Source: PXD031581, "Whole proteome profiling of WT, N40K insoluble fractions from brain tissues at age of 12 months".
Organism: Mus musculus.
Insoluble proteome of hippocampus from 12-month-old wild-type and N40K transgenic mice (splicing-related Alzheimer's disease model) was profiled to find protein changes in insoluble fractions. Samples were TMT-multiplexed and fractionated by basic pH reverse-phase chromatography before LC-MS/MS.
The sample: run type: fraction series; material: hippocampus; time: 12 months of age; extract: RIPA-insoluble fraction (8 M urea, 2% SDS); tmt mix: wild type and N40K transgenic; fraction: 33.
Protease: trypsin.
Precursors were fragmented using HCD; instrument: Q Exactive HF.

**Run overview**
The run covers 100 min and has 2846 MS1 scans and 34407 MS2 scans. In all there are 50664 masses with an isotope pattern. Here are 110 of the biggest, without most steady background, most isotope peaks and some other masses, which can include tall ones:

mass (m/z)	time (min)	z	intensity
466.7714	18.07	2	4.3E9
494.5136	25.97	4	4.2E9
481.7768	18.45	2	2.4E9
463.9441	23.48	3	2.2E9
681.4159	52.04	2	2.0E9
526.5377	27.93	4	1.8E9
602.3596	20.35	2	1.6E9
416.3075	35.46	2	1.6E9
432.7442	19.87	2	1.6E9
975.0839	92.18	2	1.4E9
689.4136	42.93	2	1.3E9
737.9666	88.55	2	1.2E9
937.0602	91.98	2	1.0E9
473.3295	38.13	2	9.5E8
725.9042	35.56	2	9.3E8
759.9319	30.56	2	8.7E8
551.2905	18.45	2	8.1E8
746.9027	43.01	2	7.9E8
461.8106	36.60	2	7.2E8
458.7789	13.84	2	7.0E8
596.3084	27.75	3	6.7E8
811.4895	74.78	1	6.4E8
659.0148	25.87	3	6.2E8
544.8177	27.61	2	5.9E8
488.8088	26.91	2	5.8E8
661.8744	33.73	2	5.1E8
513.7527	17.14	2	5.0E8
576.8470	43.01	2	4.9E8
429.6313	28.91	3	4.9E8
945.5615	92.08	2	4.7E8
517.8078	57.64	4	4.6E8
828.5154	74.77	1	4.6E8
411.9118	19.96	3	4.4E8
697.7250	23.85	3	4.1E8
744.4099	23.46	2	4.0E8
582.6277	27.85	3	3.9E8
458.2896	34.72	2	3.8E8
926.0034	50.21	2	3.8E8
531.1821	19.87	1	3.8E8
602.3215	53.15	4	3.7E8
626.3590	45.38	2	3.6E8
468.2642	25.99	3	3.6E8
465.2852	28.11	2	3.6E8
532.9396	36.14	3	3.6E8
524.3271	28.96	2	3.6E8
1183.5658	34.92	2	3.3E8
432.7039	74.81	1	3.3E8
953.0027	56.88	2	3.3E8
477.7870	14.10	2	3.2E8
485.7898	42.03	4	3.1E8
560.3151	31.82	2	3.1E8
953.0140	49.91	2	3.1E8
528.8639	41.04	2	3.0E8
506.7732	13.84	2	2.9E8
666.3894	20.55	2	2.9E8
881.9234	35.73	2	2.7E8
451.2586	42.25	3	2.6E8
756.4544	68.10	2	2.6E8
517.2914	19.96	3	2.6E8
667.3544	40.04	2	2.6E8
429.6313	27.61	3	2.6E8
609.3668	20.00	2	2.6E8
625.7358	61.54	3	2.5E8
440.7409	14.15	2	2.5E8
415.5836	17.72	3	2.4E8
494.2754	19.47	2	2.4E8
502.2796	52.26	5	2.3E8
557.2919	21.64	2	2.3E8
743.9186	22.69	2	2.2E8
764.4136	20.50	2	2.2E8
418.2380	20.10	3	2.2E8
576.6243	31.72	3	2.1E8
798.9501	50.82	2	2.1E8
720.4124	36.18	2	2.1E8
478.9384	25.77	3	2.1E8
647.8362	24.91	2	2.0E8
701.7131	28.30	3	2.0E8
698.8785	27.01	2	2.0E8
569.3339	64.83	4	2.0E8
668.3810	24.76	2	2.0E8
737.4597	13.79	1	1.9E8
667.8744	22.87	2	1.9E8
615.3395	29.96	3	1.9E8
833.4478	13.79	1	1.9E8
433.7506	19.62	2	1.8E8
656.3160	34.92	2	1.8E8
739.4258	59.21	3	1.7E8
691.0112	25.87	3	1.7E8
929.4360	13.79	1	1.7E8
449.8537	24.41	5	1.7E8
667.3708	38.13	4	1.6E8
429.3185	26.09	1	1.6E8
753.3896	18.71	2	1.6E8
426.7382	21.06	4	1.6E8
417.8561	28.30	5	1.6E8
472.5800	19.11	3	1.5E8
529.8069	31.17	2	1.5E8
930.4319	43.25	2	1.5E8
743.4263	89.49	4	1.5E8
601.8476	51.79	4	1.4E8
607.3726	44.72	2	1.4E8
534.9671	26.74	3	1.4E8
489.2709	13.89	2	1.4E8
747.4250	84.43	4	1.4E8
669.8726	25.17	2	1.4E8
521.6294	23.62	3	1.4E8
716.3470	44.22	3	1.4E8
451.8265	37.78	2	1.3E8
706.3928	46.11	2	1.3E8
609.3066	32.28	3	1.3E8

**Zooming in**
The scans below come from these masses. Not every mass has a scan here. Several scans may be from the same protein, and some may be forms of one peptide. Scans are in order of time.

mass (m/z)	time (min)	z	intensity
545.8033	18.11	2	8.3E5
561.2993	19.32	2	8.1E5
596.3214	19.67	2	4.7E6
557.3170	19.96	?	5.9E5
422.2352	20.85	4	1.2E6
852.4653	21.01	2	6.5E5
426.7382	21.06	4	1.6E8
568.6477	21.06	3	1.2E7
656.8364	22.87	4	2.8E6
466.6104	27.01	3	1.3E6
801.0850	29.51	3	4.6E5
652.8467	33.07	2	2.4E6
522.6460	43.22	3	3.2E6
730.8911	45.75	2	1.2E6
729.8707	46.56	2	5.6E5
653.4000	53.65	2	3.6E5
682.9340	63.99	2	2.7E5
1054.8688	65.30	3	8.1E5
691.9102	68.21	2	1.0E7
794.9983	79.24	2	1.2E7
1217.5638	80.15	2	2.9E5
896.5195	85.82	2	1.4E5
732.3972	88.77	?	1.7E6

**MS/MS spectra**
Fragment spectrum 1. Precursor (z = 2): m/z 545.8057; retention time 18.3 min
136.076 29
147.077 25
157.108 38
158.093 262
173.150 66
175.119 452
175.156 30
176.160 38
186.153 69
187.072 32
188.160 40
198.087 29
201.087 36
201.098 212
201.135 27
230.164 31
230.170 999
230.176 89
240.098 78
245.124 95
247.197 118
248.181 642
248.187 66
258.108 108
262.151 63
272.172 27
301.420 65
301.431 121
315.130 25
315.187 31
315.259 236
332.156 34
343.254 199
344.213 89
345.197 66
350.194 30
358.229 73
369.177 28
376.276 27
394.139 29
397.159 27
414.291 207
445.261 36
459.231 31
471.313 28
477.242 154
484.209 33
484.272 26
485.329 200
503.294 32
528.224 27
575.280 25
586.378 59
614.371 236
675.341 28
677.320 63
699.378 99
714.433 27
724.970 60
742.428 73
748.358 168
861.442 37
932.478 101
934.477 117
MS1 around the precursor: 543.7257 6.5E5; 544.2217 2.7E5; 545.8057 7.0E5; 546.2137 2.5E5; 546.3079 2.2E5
Proposed peptide: (tmt)-IAAEQSSR
Match probability: 0.99
Source protein: Dolichyl-diphosphooligosaccharide--protein glycosyltransferase subunit 2 (Rpn2, A2ACG7)
Assigned peaks:
  157.108 y1-H2O
  158.093 y1-NH3
  175.119 y1
  230.170 intact tag
  245.124 y2-NH3
  262.151 y2
  315.259 a1
  332.156 y3-NH3
  343.254 b1
  414.291 b2
  459.231 y4-H2O
  477.242 y4
  485.329 b3
  586.378 a4
  614.371 b4
  677.320 y6
  714.433 a5
  742.428 b5
  748.358 y7

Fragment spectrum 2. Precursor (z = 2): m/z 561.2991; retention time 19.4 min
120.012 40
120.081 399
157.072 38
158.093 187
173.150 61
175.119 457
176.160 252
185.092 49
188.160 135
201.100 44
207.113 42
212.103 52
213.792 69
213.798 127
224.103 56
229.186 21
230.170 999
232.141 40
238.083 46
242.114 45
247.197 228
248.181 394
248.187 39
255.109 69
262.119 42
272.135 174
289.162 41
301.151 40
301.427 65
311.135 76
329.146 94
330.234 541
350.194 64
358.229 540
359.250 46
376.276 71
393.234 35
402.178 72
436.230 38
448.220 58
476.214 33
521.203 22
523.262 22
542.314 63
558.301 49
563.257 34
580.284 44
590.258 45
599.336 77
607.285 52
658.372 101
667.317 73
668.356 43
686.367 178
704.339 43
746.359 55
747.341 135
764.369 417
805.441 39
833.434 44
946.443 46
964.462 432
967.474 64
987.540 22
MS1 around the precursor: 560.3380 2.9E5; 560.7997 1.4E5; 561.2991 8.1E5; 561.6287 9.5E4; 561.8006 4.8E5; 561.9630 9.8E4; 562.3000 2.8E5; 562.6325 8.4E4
Proposed peptide: (tmt)-QPSGSFNR
Match probability: 0.99
Source protein: Leiomodin-1 (Lmod1, Q8BVA4)
Assigned peaks:
  120.081 immonium F
  158.093 y1-NH3
  175.119 y1
  185.092 internal PS
  224.103 internal PSG-H2O
  230.170 intact tag
  242.114 internal PSG
  262.119 internal FN
  272.135 y2-NH3
  289.162 y2
  329.146 internal PSGS
  330.234 a1
  358.229 b1
  436.230 y3
  476.214 internal PSGSF
  523.262 y4
  542.314 b3
  563.257 y5-NH3
  580.284 y5
  590.258 internal PSGSFN
  599.336 b4
  658.372 a5
  667.317 y6
  668.356 b5-H2O
  686.367 b5
  746.359 y7-H2O
  747.341 y7-NH3
  764.369 y7
  805.441 a6
  833.434 b6

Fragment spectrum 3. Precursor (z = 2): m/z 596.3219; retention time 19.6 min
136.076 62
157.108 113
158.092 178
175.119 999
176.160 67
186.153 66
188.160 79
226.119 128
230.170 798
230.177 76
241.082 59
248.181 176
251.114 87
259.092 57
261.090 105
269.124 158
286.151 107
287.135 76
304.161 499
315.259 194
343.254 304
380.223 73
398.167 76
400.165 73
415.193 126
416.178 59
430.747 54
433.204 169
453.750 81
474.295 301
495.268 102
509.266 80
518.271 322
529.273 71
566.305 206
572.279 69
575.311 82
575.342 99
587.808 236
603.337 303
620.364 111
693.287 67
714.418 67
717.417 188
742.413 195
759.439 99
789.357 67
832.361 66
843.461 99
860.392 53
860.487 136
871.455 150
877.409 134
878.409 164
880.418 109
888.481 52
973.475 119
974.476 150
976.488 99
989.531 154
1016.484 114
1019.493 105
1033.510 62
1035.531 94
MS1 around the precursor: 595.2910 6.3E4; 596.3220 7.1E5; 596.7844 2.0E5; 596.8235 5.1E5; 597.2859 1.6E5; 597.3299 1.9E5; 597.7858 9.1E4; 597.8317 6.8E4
Proposed peptide: (tmt)-LMEREER
Match probability: 0.99
Source protein: Disks large-associated protein 1 (Dlgap1, Q9D415)
Assigned peaks:
  157.108 y1-H2O
  158.092 y1-NH3
  175.119 y1
  230.170 intact tag
  241.082 internal EE-H2O
  259.092 internal EE
  261.090 internal ME
  286.151 y2-H2O
  287.135 y2-NH3
  304.161 y2
  315.259 a1
  343.254 b1
  380.223 b4^2
  415.193 y3-H2O
  416.178 y3-NH3
  433.204 y3
  474.295 b2
  509.266 b6^2
  572.279 y4-NH3
  575.342 a3
  587.808 parent-NH3^2
  603.337 b3
  742.413 b4-NH3
  759.439 b4
  832.361 y6-NH3
  860.487 a5
  871.455 b5-NH3
  888.481 b5

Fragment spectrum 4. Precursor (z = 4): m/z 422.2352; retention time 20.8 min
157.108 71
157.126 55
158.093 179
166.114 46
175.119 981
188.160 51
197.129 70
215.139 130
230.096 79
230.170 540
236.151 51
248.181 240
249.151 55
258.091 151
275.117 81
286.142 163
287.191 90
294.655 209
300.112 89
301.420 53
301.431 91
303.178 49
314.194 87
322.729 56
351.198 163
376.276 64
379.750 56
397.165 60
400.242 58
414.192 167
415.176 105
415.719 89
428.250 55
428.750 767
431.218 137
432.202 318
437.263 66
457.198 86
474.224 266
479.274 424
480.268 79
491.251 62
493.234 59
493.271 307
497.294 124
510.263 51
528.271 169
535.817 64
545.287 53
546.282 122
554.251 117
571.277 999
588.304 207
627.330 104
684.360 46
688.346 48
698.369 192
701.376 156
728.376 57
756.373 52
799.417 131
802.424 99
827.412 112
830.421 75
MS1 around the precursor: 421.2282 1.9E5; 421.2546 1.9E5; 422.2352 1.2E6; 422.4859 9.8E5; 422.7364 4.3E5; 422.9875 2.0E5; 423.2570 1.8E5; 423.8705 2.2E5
Proposed peptide: (tmt)-GK(tmt)D(-h2o)DEIPC(cam)RR
Match probability: 0.45
Other possibilities: (tmt)-GK(tmt)DD(-h2o)EIPC(cam)RR (0.40)
These differ only in where the modification sits.
Source protein: Disks large-associated protein 1 (Dlgap1, Q9D415)
Assigned peaks for the leading candidate:
  157.108 y1-H2O
  158.093 y1-NH3
  166.114 y2^2
  175.119 y1
  230.096 internal PC(cam)-CO
  230.170 intact tag
  258.091 internal PC(cam)
  286.142 y4-NH3^2
  287.191 b1
  294.655 y4^2
  314.194 y2-NH3
  322.729 b2^2
  351.198 y5^2
  414.192 internal PC(cam)R
  415.719 y6^2
  428.750 b4^2
  474.224 y3-NH3
  491.251 y3
  493.271 b5^2
  571.277 y4-NH3
  588.304 y4
  684.360 y5-NH3

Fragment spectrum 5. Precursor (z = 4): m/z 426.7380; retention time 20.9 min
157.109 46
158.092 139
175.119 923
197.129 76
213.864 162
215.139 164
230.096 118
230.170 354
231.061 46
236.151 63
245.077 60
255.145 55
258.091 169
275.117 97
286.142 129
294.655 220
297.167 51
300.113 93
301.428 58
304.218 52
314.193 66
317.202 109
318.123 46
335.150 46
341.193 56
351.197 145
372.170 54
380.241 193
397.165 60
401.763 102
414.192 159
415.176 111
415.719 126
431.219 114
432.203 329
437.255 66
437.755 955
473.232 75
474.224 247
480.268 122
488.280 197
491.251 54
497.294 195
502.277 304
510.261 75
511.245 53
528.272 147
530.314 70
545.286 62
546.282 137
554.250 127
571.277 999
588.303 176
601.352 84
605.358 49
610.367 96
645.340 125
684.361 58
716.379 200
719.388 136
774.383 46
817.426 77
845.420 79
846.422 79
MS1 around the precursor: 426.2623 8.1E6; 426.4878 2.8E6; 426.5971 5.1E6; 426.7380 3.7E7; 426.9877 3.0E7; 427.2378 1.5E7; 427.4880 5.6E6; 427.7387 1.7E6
Proposed peptide: (tmt)-GK(tmt)DDEIPC(cam)RR
Match probability: 0.99
Source protein: Disks large-associated protein 1 (Dlgap1, Q9D415)
Assigned peaks:
  157.109 y1-H2O
  158.092 y1-NH3
  175.119 y1
  230.096 internal PC(cam)-CO
  230.170 intact tag
  231.061 internal DD
  245.077 internal DE
  258.091 internal PC(cam)
  286.142 y4-NH3^2
  294.655 y4^2
  314.193 y2-NH3
  351.197 y5^2
  380.241 b3^2
  414.192 internal PC(cam)R
  415.719 y6^2
  437.755 b4^2
  473.232 y7^2
  474.224 y3-NH3
  491.251 y3
  502.277 b5^2
  571.277 y4-NH3
  588.303 y4
  684.361 y5-NH3

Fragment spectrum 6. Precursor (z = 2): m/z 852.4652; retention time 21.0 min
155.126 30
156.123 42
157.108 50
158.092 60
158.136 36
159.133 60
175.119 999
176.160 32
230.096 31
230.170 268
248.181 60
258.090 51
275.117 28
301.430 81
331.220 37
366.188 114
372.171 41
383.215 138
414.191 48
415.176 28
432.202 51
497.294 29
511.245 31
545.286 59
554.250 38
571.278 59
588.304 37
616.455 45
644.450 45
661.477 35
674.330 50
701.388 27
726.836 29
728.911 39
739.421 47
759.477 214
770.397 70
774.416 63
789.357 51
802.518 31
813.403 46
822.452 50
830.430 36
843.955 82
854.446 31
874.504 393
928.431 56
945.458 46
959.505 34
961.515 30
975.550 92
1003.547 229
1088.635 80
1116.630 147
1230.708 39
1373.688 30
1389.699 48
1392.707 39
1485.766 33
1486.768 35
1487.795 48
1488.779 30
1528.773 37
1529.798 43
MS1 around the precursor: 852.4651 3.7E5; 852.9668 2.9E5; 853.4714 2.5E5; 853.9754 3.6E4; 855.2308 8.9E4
Proposed peptide: (tmt)-GK(tmt)DDEIPC(cam)RR
Match probability: 0.99
Source protein: Disks large-associated protein 1 (Dlgap1, Q9D415)
Assigned peaks:
  157.108 y1-H2O
  158.092 y1-NH3
  175.119 y1
  230.096 internal PC(cam)-CO
  230.170 intact tag
  258.090 internal PC(cam)
  331.220 y2
  414.191 internal PC(cam)R
  571.278 y4-NH3
  588.304 y4
  616.455 a2
  644.450 b2
  701.388 y5
  759.477 b3
  813.403 y6-NH3
  830.430 y6
  843.955 parent-NH3^2
  874.504 b4
  928.431 y7-NH3
  945.458 y7
  975.550 a5
  1003.547 b5
  1088.635 a6
  1116.630 b6

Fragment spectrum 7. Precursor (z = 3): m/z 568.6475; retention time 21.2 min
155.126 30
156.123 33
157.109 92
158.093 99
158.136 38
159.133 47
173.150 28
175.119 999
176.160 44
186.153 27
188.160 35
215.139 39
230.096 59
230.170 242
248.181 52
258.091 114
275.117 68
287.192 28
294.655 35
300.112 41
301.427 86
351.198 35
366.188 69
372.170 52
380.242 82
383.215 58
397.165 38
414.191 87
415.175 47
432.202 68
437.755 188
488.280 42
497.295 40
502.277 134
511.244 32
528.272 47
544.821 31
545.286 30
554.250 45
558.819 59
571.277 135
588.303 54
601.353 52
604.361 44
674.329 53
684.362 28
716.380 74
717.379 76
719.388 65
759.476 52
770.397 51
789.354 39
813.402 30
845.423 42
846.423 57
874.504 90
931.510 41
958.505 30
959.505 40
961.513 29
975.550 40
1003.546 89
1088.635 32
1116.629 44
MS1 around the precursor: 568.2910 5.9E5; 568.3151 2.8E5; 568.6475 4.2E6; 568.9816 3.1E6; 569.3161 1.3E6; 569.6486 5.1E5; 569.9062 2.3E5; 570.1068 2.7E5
Same neutral mass as scan 5, in a different charge state and at about the same time. Recurring here: scan 5's b3^2, b4^2, b5^2, y1, y4, y4^2 and y5^2.
Proposed peptide: (tmt)-GK(tmt)DDEIPC(cam)RR
Match probability: 0.99
Source protein: Disks large-associated protein 1 (Dlgap1, Q9D415)
Assigned peaks:
  157.109 y1-H2O
  158.093 y1-NH3
  175.119 y1
  230.096 internal PC(cam)-CO
  230.170 intact tag
  258.091 internal PC(cam)
  287.192 b1
  294.655 y4^2
  351.198 y5^2
  380.242 b3^2
  414.191 internal PC(cam)R
  437.755 b4^2
  502.277 b5^2
  558.819 b6^2
  571.277 y4-NH3
  588.303 y4
  684.362 y5-NH3
  759.476 b3
  813.402 y6-NH3
  874.504 b4
  975.550 a5
  1003.546 b5
  1088.635 a6
  1116.629 b6

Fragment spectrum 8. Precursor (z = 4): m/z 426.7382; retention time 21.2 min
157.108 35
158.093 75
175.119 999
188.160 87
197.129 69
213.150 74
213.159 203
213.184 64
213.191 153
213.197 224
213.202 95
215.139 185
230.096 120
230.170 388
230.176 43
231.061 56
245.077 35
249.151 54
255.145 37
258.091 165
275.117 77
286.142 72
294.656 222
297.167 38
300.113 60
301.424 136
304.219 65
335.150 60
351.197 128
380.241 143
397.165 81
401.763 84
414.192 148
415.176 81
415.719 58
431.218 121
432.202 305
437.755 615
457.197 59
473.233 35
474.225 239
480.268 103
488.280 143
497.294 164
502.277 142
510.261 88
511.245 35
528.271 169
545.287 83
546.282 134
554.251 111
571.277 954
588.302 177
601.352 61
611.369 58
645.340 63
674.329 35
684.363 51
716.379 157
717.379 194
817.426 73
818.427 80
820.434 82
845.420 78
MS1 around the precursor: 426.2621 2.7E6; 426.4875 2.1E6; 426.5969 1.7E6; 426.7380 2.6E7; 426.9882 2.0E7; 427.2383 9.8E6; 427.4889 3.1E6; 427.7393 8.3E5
The same precursor as scan 5 and at about the same time. Shared peaks include scan 5's b4^2, b5^2, y1, y4, y4^2, y5^2, y6^2 and y7^2.
Proposed peptide: (tmt)-GK(tmt)DDEIPC(cam)RR
Match probability: 0.99
Source protein: Disks large-associated protein 1 (Dlgap1, Q9D415)
Assigned peaks:
  157.108 y1-H2O
  158.093 y1-NH3
  175.119 y1
  230.096 internal PC(cam)-CO
  230.170 intact tag
  231.061 internal DD
  245.077 internal DE
  258.091 internal PC(cam)
  286.142 y4-NH3^2
  294.656 y4^2
  351.197 y5^2
  380.241 b3^2
  414.192 internal PC(cam)R
  415.719 y6^2
  437.755 b4^2
  473.233 y7^2
  474.225 y3-NH3
  502.277 b5^2
  571.277 y4-NH3
  588.302 y4
  684.363 y5-NH3

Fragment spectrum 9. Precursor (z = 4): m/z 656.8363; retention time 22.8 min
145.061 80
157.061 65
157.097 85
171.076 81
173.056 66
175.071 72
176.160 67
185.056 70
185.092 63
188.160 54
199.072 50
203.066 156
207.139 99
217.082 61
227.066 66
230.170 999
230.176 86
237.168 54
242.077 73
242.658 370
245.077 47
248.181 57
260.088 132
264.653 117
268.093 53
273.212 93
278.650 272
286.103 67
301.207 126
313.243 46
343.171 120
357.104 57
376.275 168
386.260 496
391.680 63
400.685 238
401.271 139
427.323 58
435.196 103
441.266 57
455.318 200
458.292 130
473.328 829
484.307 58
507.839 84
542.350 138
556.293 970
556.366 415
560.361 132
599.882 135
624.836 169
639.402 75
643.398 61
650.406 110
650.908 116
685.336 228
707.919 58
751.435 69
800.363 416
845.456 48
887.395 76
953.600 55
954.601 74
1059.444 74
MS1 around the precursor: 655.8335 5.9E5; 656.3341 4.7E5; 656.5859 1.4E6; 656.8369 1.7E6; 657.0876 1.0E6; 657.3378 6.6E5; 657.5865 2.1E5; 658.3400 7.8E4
Proposed peptide: (tmt)-AM(ox)GDEDSGDSDTSPK(tmt)PSPK(tmt)
Match probability: 0.90
Source protein: Disks large-associated protein 1 (Dlgap1, Q9D415)
Assigned peaks:
  230.170 intact tag
  237.168 y2^2
  242.077 internal DSG-H2O
  260.088 internal DSG
  273.212 a1
  301.207 b1
  376.275 y1
  441.266 b3-CH4SO
  455.318 y2-H2O
  473.328 y2
  507.839 y5^2
  542.350 y3-H2O
  556.293 b4-CH4SO
  556.366 y6^2
  560.361 y3
  599.882 y7^2
  639.402 y4-H2O
  643.398 internal TSPK(tmt)
  650.406 y8^2
  650.908 y8^2+i
  685.336 b5-CH4SO
  707.919 y9^2
  751.435 y10^2
  800.363 b6-CH4SO
  887.395 b7-CH4SO
  1059.444 b9-CH4SO

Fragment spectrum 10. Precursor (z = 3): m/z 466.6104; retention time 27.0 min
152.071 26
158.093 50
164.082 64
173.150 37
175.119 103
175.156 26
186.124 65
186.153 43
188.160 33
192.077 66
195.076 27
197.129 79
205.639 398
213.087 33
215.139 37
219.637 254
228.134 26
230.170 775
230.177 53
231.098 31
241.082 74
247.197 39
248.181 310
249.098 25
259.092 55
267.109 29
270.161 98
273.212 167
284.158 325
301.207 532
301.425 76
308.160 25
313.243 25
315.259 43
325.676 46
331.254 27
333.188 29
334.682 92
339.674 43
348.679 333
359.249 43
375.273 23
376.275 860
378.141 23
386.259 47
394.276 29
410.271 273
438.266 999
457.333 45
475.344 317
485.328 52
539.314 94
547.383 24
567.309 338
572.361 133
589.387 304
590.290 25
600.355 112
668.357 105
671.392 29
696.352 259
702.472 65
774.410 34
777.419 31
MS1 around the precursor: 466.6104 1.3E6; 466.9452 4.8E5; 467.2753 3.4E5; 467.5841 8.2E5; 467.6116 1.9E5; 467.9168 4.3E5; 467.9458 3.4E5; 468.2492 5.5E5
Proposed peptide: (tmt)-AHEELNVK(tmt)
Match probability: 0.99
Source protein: Intraflagellar transport protein 52 homolog (Ift52, Q62559)
Assigned peaks:
  219.637 b2^2
  228.134 internal LN
  230.170 intact tag
  231.098 internal EE-CO
  241.082 internal EE-H2O
  249.098 internal HE-H2O
  259.092 internal EE
  267.109 internal HE
  273.212 a1
  284.158 b3^2
  301.207 b1
  339.674 b4-H2O^2
  348.679 b4^2
  359.249 y1-NH3
  376.275 y1
  410.271 a2
  438.266 b2
  457.333 y2-H2O
  475.344 y2
  539.314 a3
  567.309 b3
  572.361 y3-NH3
  589.387 y3
  668.357 a4
  696.352 b4
  702.472 y4

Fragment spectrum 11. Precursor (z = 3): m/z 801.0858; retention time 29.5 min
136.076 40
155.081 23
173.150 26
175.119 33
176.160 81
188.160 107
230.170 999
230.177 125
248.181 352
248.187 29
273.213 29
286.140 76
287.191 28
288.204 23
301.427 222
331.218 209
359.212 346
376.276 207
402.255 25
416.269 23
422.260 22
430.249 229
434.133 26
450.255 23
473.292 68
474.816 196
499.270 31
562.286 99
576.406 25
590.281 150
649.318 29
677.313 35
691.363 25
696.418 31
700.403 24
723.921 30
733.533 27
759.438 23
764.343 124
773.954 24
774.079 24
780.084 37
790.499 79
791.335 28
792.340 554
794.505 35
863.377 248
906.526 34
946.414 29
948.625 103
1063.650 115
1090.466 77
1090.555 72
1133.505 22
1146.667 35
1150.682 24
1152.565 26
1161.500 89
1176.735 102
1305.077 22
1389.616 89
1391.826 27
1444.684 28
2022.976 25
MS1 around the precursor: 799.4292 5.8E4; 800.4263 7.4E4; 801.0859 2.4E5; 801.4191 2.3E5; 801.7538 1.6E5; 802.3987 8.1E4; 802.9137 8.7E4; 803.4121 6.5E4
Proposed peptide: (tmt)-EAC(cam)SDAM(ox)SGAIDTNK(tmt)K(tmt)
Match probability: 0.99
Source protein: G-protein coupled receptor-associated sorting protein 1 (Gprasp1, Q5U4C1)
Assigned peaks:
  230.170 intact tag
  331.218 a1
  359.212 b1
  376.276 y1
  402.255 a2
  430.249 b2
  434.133 internal AC(cam)SD
  474.816 y4^2
  562.286 a3
  590.281 b3
  649.318 a4
  677.313 b4
  696.418 y9^2
  733.533 y2
  764.343 a5
  792.340 b5
  863.377 b6
  946.414 b7-CH4SO
  948.625 y4
  1063.650 y5
  1090.466 b9-CH4SO
  1161.500 b10-CH4SO
  1176.735 y6
  1389.616 b12-CH4SO
  1391.826 y9

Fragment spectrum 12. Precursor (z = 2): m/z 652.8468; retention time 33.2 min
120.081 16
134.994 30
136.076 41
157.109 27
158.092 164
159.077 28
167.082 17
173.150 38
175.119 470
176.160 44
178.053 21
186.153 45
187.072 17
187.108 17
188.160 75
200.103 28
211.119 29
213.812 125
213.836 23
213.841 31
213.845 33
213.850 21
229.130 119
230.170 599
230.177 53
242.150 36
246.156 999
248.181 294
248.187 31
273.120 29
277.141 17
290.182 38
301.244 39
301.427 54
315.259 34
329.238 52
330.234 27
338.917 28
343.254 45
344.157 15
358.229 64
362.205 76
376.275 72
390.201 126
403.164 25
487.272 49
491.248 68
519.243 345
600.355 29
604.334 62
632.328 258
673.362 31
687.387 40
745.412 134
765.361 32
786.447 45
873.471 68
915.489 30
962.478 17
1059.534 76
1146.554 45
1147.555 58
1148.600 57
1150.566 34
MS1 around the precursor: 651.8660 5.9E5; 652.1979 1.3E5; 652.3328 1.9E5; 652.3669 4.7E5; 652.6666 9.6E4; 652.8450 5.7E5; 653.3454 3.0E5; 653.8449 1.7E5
Proposed peptide: (tmt)-C(cam)EILQADAR
Match probability: 0.99
Source protein: Kelch-like ECH-associated protein 1 (Keap1, Q9Z2X8)
Assigned peaks:
  157.109 y1-H2O
  158.092 y1-NH3
  159.077 internal AD-CO
  175.119 y1
  187.072 internal AD
  200.103 internal QA
  229.130 y2-NH3
  230.170 intact tag
  242.150 internal LQ
  246.156 y2
  344.157 y3-NH3
  362.205 a1
  390.201 b1
  491.248 a2
  519.243 b2
  604.334 a3
  632.328 b3
  673.362 y6
  745.412 b4
  786.447 y7
  873.471 b5
  915.489 y8
  1059.534 b7

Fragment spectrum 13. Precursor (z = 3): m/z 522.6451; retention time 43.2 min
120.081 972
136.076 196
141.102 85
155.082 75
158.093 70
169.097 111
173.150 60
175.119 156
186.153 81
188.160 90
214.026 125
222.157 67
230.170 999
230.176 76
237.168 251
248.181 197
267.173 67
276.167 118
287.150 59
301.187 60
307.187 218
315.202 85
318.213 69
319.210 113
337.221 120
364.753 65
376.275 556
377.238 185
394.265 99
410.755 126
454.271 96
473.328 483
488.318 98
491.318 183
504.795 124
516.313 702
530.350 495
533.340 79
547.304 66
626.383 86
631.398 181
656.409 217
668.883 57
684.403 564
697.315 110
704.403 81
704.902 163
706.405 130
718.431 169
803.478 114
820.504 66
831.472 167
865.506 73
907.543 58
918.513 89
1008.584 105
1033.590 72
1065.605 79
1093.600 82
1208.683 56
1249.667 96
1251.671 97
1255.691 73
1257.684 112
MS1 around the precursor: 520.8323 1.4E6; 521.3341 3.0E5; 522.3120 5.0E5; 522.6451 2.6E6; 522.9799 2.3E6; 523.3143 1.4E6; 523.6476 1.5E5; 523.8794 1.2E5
Proposed peptide: (tmt)-FRPAFSTGPK(tmt)
Match probability: 0.99
Source protein: Palmitoyltransferase ZDHHC8 (Zdhhc8, Q5Y5T5)
Assigned peaks:
  120.081 immonium F
  141.102 internal PA-CO
  155.082 internal GP
  169.097 internal PA
  230.170 intact tag
  237.168 y2^2
  267.173 b2^2
  307.187 b3-NH3^2
  376.275 y1
  377.238 b1
  473.328 y2
  516.313 b2-NH3
  530.350 y3
  533.340 b2
  547.304 b8^2
  631.398 y4
  684.403 b4-NH3
  718.431 y5
  831.472 b5-NH3
  865.506 y6
  1033.590 y8
  1065.605 a8
  1093.600 b8

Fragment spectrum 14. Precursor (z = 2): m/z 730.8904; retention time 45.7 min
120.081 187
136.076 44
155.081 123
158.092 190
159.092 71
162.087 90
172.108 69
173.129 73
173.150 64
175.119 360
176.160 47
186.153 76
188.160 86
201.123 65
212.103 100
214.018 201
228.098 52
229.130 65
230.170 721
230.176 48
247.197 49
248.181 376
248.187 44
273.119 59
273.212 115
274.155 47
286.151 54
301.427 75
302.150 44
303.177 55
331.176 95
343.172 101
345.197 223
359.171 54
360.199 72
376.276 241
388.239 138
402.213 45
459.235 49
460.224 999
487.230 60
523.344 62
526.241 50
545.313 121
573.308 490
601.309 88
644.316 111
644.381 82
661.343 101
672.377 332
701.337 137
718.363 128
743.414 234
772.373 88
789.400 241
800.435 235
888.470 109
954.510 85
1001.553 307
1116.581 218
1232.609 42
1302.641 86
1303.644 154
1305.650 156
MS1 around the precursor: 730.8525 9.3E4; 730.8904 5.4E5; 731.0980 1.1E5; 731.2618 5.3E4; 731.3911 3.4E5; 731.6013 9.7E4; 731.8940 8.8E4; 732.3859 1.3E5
Proposed peptide: (tmt)-DDLVAGPGFGGAR
Match probability: 0.99
Source protein: Palmitoyltransferase ZDHHC8 (Zdhhc8, Q5Y5T5)
Assigned peaks:
  120.081 immonium F
  155.081 internal GP
  158.092 y1-NH3
  175.119 y1
  212.103 internal GPG
  229.130 y2-NH3
  230.170 intact tag
  286.151 y3-NH3
  302.150 internal PGF
  303.177 y3
  331.176 y7^2
  343.172 y4-NH3
  345.197 b1
  359.171 internal GPGF
  360.199 y4
  460.224 b2
  487.230 internal PGFGGA
  545.313 a3
  573.308 b3
  644.316 y7-NH3
  644.381 a4
  661.343 y7
  672.377 b4
  701.337 y8-NH3
  718.363 y8
  743.414 b5
  772.373 y9-NH3
  789.400 y9
  800.435 b6
  888.470 y10
  954.510 b8
  1001.553 y11
  1116.581 y12

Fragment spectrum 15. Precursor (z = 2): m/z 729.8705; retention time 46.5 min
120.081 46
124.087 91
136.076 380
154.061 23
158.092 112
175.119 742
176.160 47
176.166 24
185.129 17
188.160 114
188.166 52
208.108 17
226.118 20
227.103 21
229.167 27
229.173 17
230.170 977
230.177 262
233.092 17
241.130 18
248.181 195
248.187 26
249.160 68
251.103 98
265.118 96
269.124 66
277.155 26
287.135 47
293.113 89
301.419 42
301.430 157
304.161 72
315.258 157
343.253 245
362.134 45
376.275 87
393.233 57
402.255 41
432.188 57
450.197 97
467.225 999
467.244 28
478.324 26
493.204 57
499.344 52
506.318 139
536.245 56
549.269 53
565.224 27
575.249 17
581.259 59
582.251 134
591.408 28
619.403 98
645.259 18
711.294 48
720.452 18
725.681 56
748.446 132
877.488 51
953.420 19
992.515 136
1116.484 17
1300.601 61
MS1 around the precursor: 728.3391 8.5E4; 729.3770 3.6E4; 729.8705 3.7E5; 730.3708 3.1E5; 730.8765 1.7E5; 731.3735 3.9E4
Proposed peptide: (tmt)-IYLEEN(deam)YER
Match probability: 0.99
Source protein: Integral membrane protein 2C (Itm2c, Q91VK4)
Assigned peaks:
  136.076 immonium Y
  158.092 y1-NH3
  175.119 y1
  230.170 intact tag
  249.160 internal YL-CO
  265.118 internal YE-CO
  277.155 internal YL
  287.135 y2-NH3
  293.113 internal YE
  304.161 y2
  315.258 a1
  343.253 b1
  450.197 y3-NH3
  467.225 y3
  478.324 a2
  506.318 b2
  565.224 y4-NH3
  582.251 y4
  591.408 a3
  619.403 b3
  711.294 y5
  720.452 a4
  748.446 b4
  877.488 b5
  953.420 y7
  992.515 b6
  1116.484 y8

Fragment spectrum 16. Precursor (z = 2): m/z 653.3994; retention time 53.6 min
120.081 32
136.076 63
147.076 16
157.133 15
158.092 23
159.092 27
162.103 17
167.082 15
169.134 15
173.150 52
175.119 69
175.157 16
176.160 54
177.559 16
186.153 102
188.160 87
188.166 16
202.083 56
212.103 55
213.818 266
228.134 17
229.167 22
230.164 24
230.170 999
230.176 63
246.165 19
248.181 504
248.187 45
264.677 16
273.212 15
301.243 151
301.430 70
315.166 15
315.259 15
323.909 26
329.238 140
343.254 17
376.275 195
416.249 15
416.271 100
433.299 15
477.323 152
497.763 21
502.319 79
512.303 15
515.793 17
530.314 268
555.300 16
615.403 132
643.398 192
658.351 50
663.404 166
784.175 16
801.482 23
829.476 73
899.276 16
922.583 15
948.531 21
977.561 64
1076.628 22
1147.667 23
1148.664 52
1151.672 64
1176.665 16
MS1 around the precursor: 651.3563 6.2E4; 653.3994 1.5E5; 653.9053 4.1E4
Proposed peptide: (tmt)-VSNIWTK(tmt)
Match probability: 0.99
Source protein: Leucine-rich repeat and fibronectin type-III domain-containing protein 2 (Lrfn2, Q80TG9)
Assigned peaks:
  159.092 immonium W
  230.170 intact tag
  301.243 a1
  315.166 internal SNI
  329.238 b1
  376.275 y1
  416.271 b2
  477.323 y2
  502.319 a3
  512.303 b3-H2O
  530.314 b3
  615.403 a4
  643.398 b4
  663.404 y3
  801.482 a5
  829.476 b5
  977.561 y6

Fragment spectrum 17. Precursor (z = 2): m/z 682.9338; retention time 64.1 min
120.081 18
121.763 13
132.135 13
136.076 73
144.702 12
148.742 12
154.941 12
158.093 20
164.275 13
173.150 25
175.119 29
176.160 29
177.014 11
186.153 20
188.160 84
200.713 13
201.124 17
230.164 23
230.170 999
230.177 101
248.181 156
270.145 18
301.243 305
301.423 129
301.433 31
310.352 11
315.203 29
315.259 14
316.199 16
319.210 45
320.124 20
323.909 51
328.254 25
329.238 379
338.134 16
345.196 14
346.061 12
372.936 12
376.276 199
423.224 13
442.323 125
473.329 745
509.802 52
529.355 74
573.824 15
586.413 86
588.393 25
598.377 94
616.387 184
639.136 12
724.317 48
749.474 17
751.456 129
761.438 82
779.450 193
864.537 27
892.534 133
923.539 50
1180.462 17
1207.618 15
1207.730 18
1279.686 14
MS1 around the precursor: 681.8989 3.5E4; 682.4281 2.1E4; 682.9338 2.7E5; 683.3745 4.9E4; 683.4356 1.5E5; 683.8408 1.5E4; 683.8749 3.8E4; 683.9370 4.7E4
Proposed peptide: (tmt)-VISSYLPK(tmt)
Match probability: 0.99
Source protein: Sodium- and chloride-dependent transporter XTRP3A (Slc6a20a, Q8VDB9)
Assigned peaks:
  136.076 immonium Y
  201.124 internal IS
  230.170 intact tag
  301.243 a1
  320.124 internal SSY-H2O
  329.238 b1
  338.134 internal SSY
  376.276 y1
  442.323 b2
  473.329 y2
  529.355 b3
  586.413 y3
  588.393 a4
  598.377 b4-H2O
  616.387 b4
  749.474 y4
  751.456 a5
  761.438 b5-H2O
  779.450 b5
  864.537 a6
  892.534 b6
  923.539 y6

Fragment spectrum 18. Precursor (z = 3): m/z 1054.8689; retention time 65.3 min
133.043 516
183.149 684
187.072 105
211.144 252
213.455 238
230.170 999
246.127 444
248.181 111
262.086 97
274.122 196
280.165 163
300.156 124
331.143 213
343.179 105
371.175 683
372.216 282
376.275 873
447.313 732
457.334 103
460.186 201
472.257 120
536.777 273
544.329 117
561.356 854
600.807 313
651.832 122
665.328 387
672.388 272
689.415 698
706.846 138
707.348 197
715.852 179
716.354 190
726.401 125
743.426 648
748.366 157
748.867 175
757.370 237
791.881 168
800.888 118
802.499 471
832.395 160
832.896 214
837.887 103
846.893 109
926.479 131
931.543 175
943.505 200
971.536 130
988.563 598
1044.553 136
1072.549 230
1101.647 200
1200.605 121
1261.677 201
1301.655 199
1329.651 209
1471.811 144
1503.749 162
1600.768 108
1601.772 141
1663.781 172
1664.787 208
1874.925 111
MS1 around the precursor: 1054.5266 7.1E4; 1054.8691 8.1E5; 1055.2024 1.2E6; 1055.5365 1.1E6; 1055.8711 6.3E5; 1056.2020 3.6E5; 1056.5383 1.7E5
Proposed peptide: (tmt)-LREDAEEQETTC(cam)PIC(cam)LGEIQNAK(tmt)
Match probability: 0.99
Source protein: Probable E3 ubiquitin-protein ligase DTX3 (Dtx3, Q80V91)
Assigned peaks:
  133.043 immonium C(cam)
  183.149 internal PI-CO
  187.072 internal DA
  211.144 internal PI
  230.170 intact tag
  246.127 internal IC(cam)-CO
  262.086 internal TC(cam)
  274.122 internal IC(cam)
  300.156 internal LGE
  331.143 internal C(cam)LG
  371.175 internal C(cam)PI
  372.216 b4^2
  376.275 y1
  447.313 y2
  460.186 internal TTC(cam)P
  472.257 b6^2
  536.777 b7^2
  544.329 y3-NH3
  561.356 y3
  600.807 b8^2
  665.328 b9^2
  672.388 y4-NH3
  689.415 y4
  706.846 b10-H2O^2
  707.348 b10-H2O^2+i
  715.852 b10^2
  716.354 b10^2+i
  726.401 b4-NH3
  743.426 b4
  757.370 b11-H2O^2
  802.499 y5
  926.479 b6-NH3
  931.543 y6
  943.505 b6
  971.536 y7-NH3
  988.563 y7
  1044.553 a7
  1072.549 b7
  1101.647 y8
  1200.605 b8
  1261.677 y9
  1301.655 a9
  1329.651 b9
  1471.811 y11

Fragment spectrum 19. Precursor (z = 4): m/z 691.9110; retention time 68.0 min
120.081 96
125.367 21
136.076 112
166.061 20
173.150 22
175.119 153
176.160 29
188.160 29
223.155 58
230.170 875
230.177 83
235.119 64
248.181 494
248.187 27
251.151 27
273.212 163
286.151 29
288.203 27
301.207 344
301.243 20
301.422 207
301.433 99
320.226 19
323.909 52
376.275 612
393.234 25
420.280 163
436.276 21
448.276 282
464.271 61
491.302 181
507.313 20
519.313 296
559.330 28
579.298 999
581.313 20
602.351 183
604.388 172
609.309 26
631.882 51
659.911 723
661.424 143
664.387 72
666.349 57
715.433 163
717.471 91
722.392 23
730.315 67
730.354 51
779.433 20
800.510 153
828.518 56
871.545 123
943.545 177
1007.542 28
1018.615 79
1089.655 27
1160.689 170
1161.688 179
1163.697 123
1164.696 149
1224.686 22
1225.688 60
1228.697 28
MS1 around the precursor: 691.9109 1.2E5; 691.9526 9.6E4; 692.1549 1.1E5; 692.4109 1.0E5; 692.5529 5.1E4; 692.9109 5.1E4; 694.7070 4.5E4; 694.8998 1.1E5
Proposed peptide: unassigned
A peptide near this m/z would explain some peaks: (tmt)-AFAM(ox)IIDK(tmt) [z=2] - y1 376.275, b2 448.276, y2 491.302, b3 519.313, y3 604.388, b4 666.349, y4 717.471, b5 779.433, b7 1007.542

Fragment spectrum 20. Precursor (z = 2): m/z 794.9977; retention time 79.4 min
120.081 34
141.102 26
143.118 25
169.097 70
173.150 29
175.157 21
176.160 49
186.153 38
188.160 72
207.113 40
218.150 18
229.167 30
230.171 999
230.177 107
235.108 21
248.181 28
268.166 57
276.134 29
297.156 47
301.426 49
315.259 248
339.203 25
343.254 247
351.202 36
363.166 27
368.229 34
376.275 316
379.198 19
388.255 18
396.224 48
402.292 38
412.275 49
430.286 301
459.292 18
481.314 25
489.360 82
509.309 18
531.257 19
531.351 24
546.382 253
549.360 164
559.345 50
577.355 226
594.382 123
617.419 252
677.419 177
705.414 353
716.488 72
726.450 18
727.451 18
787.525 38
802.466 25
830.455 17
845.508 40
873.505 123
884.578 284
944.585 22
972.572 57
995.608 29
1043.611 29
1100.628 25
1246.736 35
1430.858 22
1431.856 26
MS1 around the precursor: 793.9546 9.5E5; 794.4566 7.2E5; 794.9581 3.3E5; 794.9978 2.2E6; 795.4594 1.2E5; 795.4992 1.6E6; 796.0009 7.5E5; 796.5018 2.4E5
Proposed peptide: (tmt)-ISFQPAVAGIK(tmt)
Match probability: 0.99
Source protein: Integral membrane protein 2C (Itm2c, Q91VK4)
Assigned peaks:
  120.081 immonium F
  141.102 internal PA-CO
  169.097 internal PA
  207.113 internal SF-CO
  230.171 intact tag
  235.108 internal SF
  268.166 internal PAV
  276.134 internal FQ
  297.156 internal QPA
  315.259 a1
  339.203 internal PAVA
  343.254 b1
  363.166 internal SFQ
  376.275 y1
  396.224 internal QPAV
  402.292 a2
  412.275 b2-H2O
  430.286 b2
  489.360 y2
  509.309 internal PAVAGI
  546.382 y3
  549.360 a3
  559.345 b3-H2O
  577.355 b3
  617.419 y4
  677.419 a4
  705.414 b4
  716.488 y5
  787.525 y6
  802.466 b5
  845.508 a6
  873.505 b6
  884.578 y7
  972.572 b7
  995.608 y8-NH3
  1043.611 b8
  1100.628 b9
  1246.736 y10

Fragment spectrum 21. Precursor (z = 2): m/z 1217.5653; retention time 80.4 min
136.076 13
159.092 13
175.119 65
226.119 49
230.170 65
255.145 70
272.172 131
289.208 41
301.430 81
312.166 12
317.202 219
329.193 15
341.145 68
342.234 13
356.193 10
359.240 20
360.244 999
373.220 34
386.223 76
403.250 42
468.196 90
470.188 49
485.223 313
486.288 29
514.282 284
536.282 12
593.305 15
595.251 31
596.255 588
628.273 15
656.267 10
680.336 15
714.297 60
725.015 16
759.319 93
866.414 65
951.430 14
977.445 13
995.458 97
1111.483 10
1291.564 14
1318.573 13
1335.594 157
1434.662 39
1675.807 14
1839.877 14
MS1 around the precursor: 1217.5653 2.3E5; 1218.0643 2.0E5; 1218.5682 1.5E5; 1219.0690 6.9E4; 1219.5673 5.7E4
Proposed peptide: (tmt)-SC(triox)QYLQVPQDEWSGYTPR
Match probability: 0.90
Source protein: Disks large-associated protein 1 (Dlgap1, Q9D415)
Assigned peaks:
  136.076 immonium Y
  159.092 immonium W
  175.119 y1
  226.119 internal PQ
  230.170 intact tag
  255.145 y2-NH3
  272.172 y2
  289.208 a1
  317.202 b1
  341.145 internal PQD
  356.193 y3-NH3
  373.220 y3
  468.196 b2
  470.188 internal PQDE
  536.282 y4
  593.305 y5
  596.255 b3
  656.267 internal PQDEW
  680.336 y6
  759.319 b4
  866.414 y7
  977.445 y8-H2O
  995.458 y8
  1318.573 y11-NH3
  1335.594 y11
  1434.662 y12
  1675.807 y14

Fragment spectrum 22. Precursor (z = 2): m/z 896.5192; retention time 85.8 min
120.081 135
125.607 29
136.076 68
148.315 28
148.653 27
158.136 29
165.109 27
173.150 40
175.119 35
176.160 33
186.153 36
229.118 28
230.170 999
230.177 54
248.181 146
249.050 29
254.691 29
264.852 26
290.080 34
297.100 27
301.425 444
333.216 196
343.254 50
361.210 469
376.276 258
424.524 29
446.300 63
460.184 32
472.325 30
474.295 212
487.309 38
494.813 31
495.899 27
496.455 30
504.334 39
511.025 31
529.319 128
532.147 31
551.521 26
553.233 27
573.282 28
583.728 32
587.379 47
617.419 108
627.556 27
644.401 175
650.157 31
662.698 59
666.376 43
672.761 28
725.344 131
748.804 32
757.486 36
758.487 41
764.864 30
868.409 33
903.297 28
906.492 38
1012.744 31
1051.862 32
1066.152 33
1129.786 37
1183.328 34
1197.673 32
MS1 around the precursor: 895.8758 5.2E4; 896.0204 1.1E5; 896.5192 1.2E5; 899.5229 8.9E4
Proposed peptide: (tmt)-MILGIQC(cam)ELQK(tmt) selected as M+1
Match probability: 0.99
Source protein: Teneurin-1 (Tenm1, Q9WTS4)
Assigned peaks:
  230.170 intact tag
  333.216 a1
  361.210 b1
  376.276 y1
  446.300 a2
  474.295 b2
  487.309 y2-NH3
  504.334 y2
  587.379 b3
  617.419 y3
  644.401 b4
  757.486 b5
  758.487 b5+i
  906.492 y5

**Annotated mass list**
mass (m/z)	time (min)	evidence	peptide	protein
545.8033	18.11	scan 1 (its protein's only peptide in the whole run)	(tmt)-IAAEQSSR	Rpn2 (rests on one peptide)
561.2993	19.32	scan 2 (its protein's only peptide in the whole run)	(tmt)-QPSGSFNR	Lmod1 (rests on one peptide)
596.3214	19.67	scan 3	(tmt)-LMEREER	Dlgap1
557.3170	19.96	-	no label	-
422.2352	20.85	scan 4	(tmt)-GK(tmt)D(-h2o)DEIPC(cam)RR (site uncertain)	Dlgap1
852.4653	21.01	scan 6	(tmt)-GK(tmt)DDEIPC(cam)RR	Dlgap1
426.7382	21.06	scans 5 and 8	(tmt)-GK(tmt)DDEIPC(cam)RR	Dlgap1
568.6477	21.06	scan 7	(tmt)-GK(tmt)DDEIPC(cam)RR	Dlgap1
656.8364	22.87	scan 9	(tmt)-AM(ox)GDEDSGDSDTSPK(tmt)PSPK(tmt)	Dlgap1
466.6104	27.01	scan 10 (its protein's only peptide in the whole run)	(tmt)-AHEELNVK(tmt)	Ift52 (rests on one peptide)
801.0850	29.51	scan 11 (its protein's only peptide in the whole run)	(tmt)-EAC(cam)SDAM(ox)SGAIDTNK(tmt)K(tmt)	Gprasp1 (rests on one peptide)
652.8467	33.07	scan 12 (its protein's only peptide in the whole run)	(tmt)-C(cam)EILQADAR	Keap1 (rests on one peptide)
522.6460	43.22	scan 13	(tmt)-FRPAFSTGPK(tmt)	Zdhhc8
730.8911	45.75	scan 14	(tmt)-DDLVAGPGFGGAR	Zdhhc8
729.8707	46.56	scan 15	(tmt)-IYLEEN(deam)YER	Itm2c
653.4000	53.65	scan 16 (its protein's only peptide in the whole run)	(tmt)-VSNIWTK(tmt)	Lrfn2 (rests on one peptide)
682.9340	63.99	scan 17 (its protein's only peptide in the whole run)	(tmt)-VISSYLPK(tmt)	Slc6a20a (rests on one peptide)
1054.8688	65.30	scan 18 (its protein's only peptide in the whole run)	(tmt)-LREDAEEQETTC(cam)PIC(cam)LGEIQNAK(tmt)	Dtx3 (rests on one peptide)
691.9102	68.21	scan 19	no label	-
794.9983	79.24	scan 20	(tmt)-ISFQPAVAGIK(tmt)	Itm2c
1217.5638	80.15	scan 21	(tmt)-SC(triox)QYLQVPQDEWSGYTPR	Dlgap1
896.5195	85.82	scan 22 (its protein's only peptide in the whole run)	(tmt)-MILGIQC(cam)ELQK(tmt) selected as M+1	Tenm1 (rests on one peptide)
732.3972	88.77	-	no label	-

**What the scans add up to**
- Scans 3, 4, 5, 6, 7, 8, 9 and 21: 4 peptides of Disks large-associated protein 1 (Dlgap1, Q9D415). These scans cover residues 320-347, 356-374 and 828-834 of its 992 residues.
- Scans 13 and 14: 2 peptides of Palmitoyltransferase ZDHHC8 (Zdhhc8, Q5Y5T5). These scans cover residues 355-364 and 605-617 of its 762 residues.
- Scans 15 and 20: 2 peptides of Integral membrane protein 2C (Itm2c, Q91VK4). These scans cover residues 4-14 and 122-130 of its 269 residues.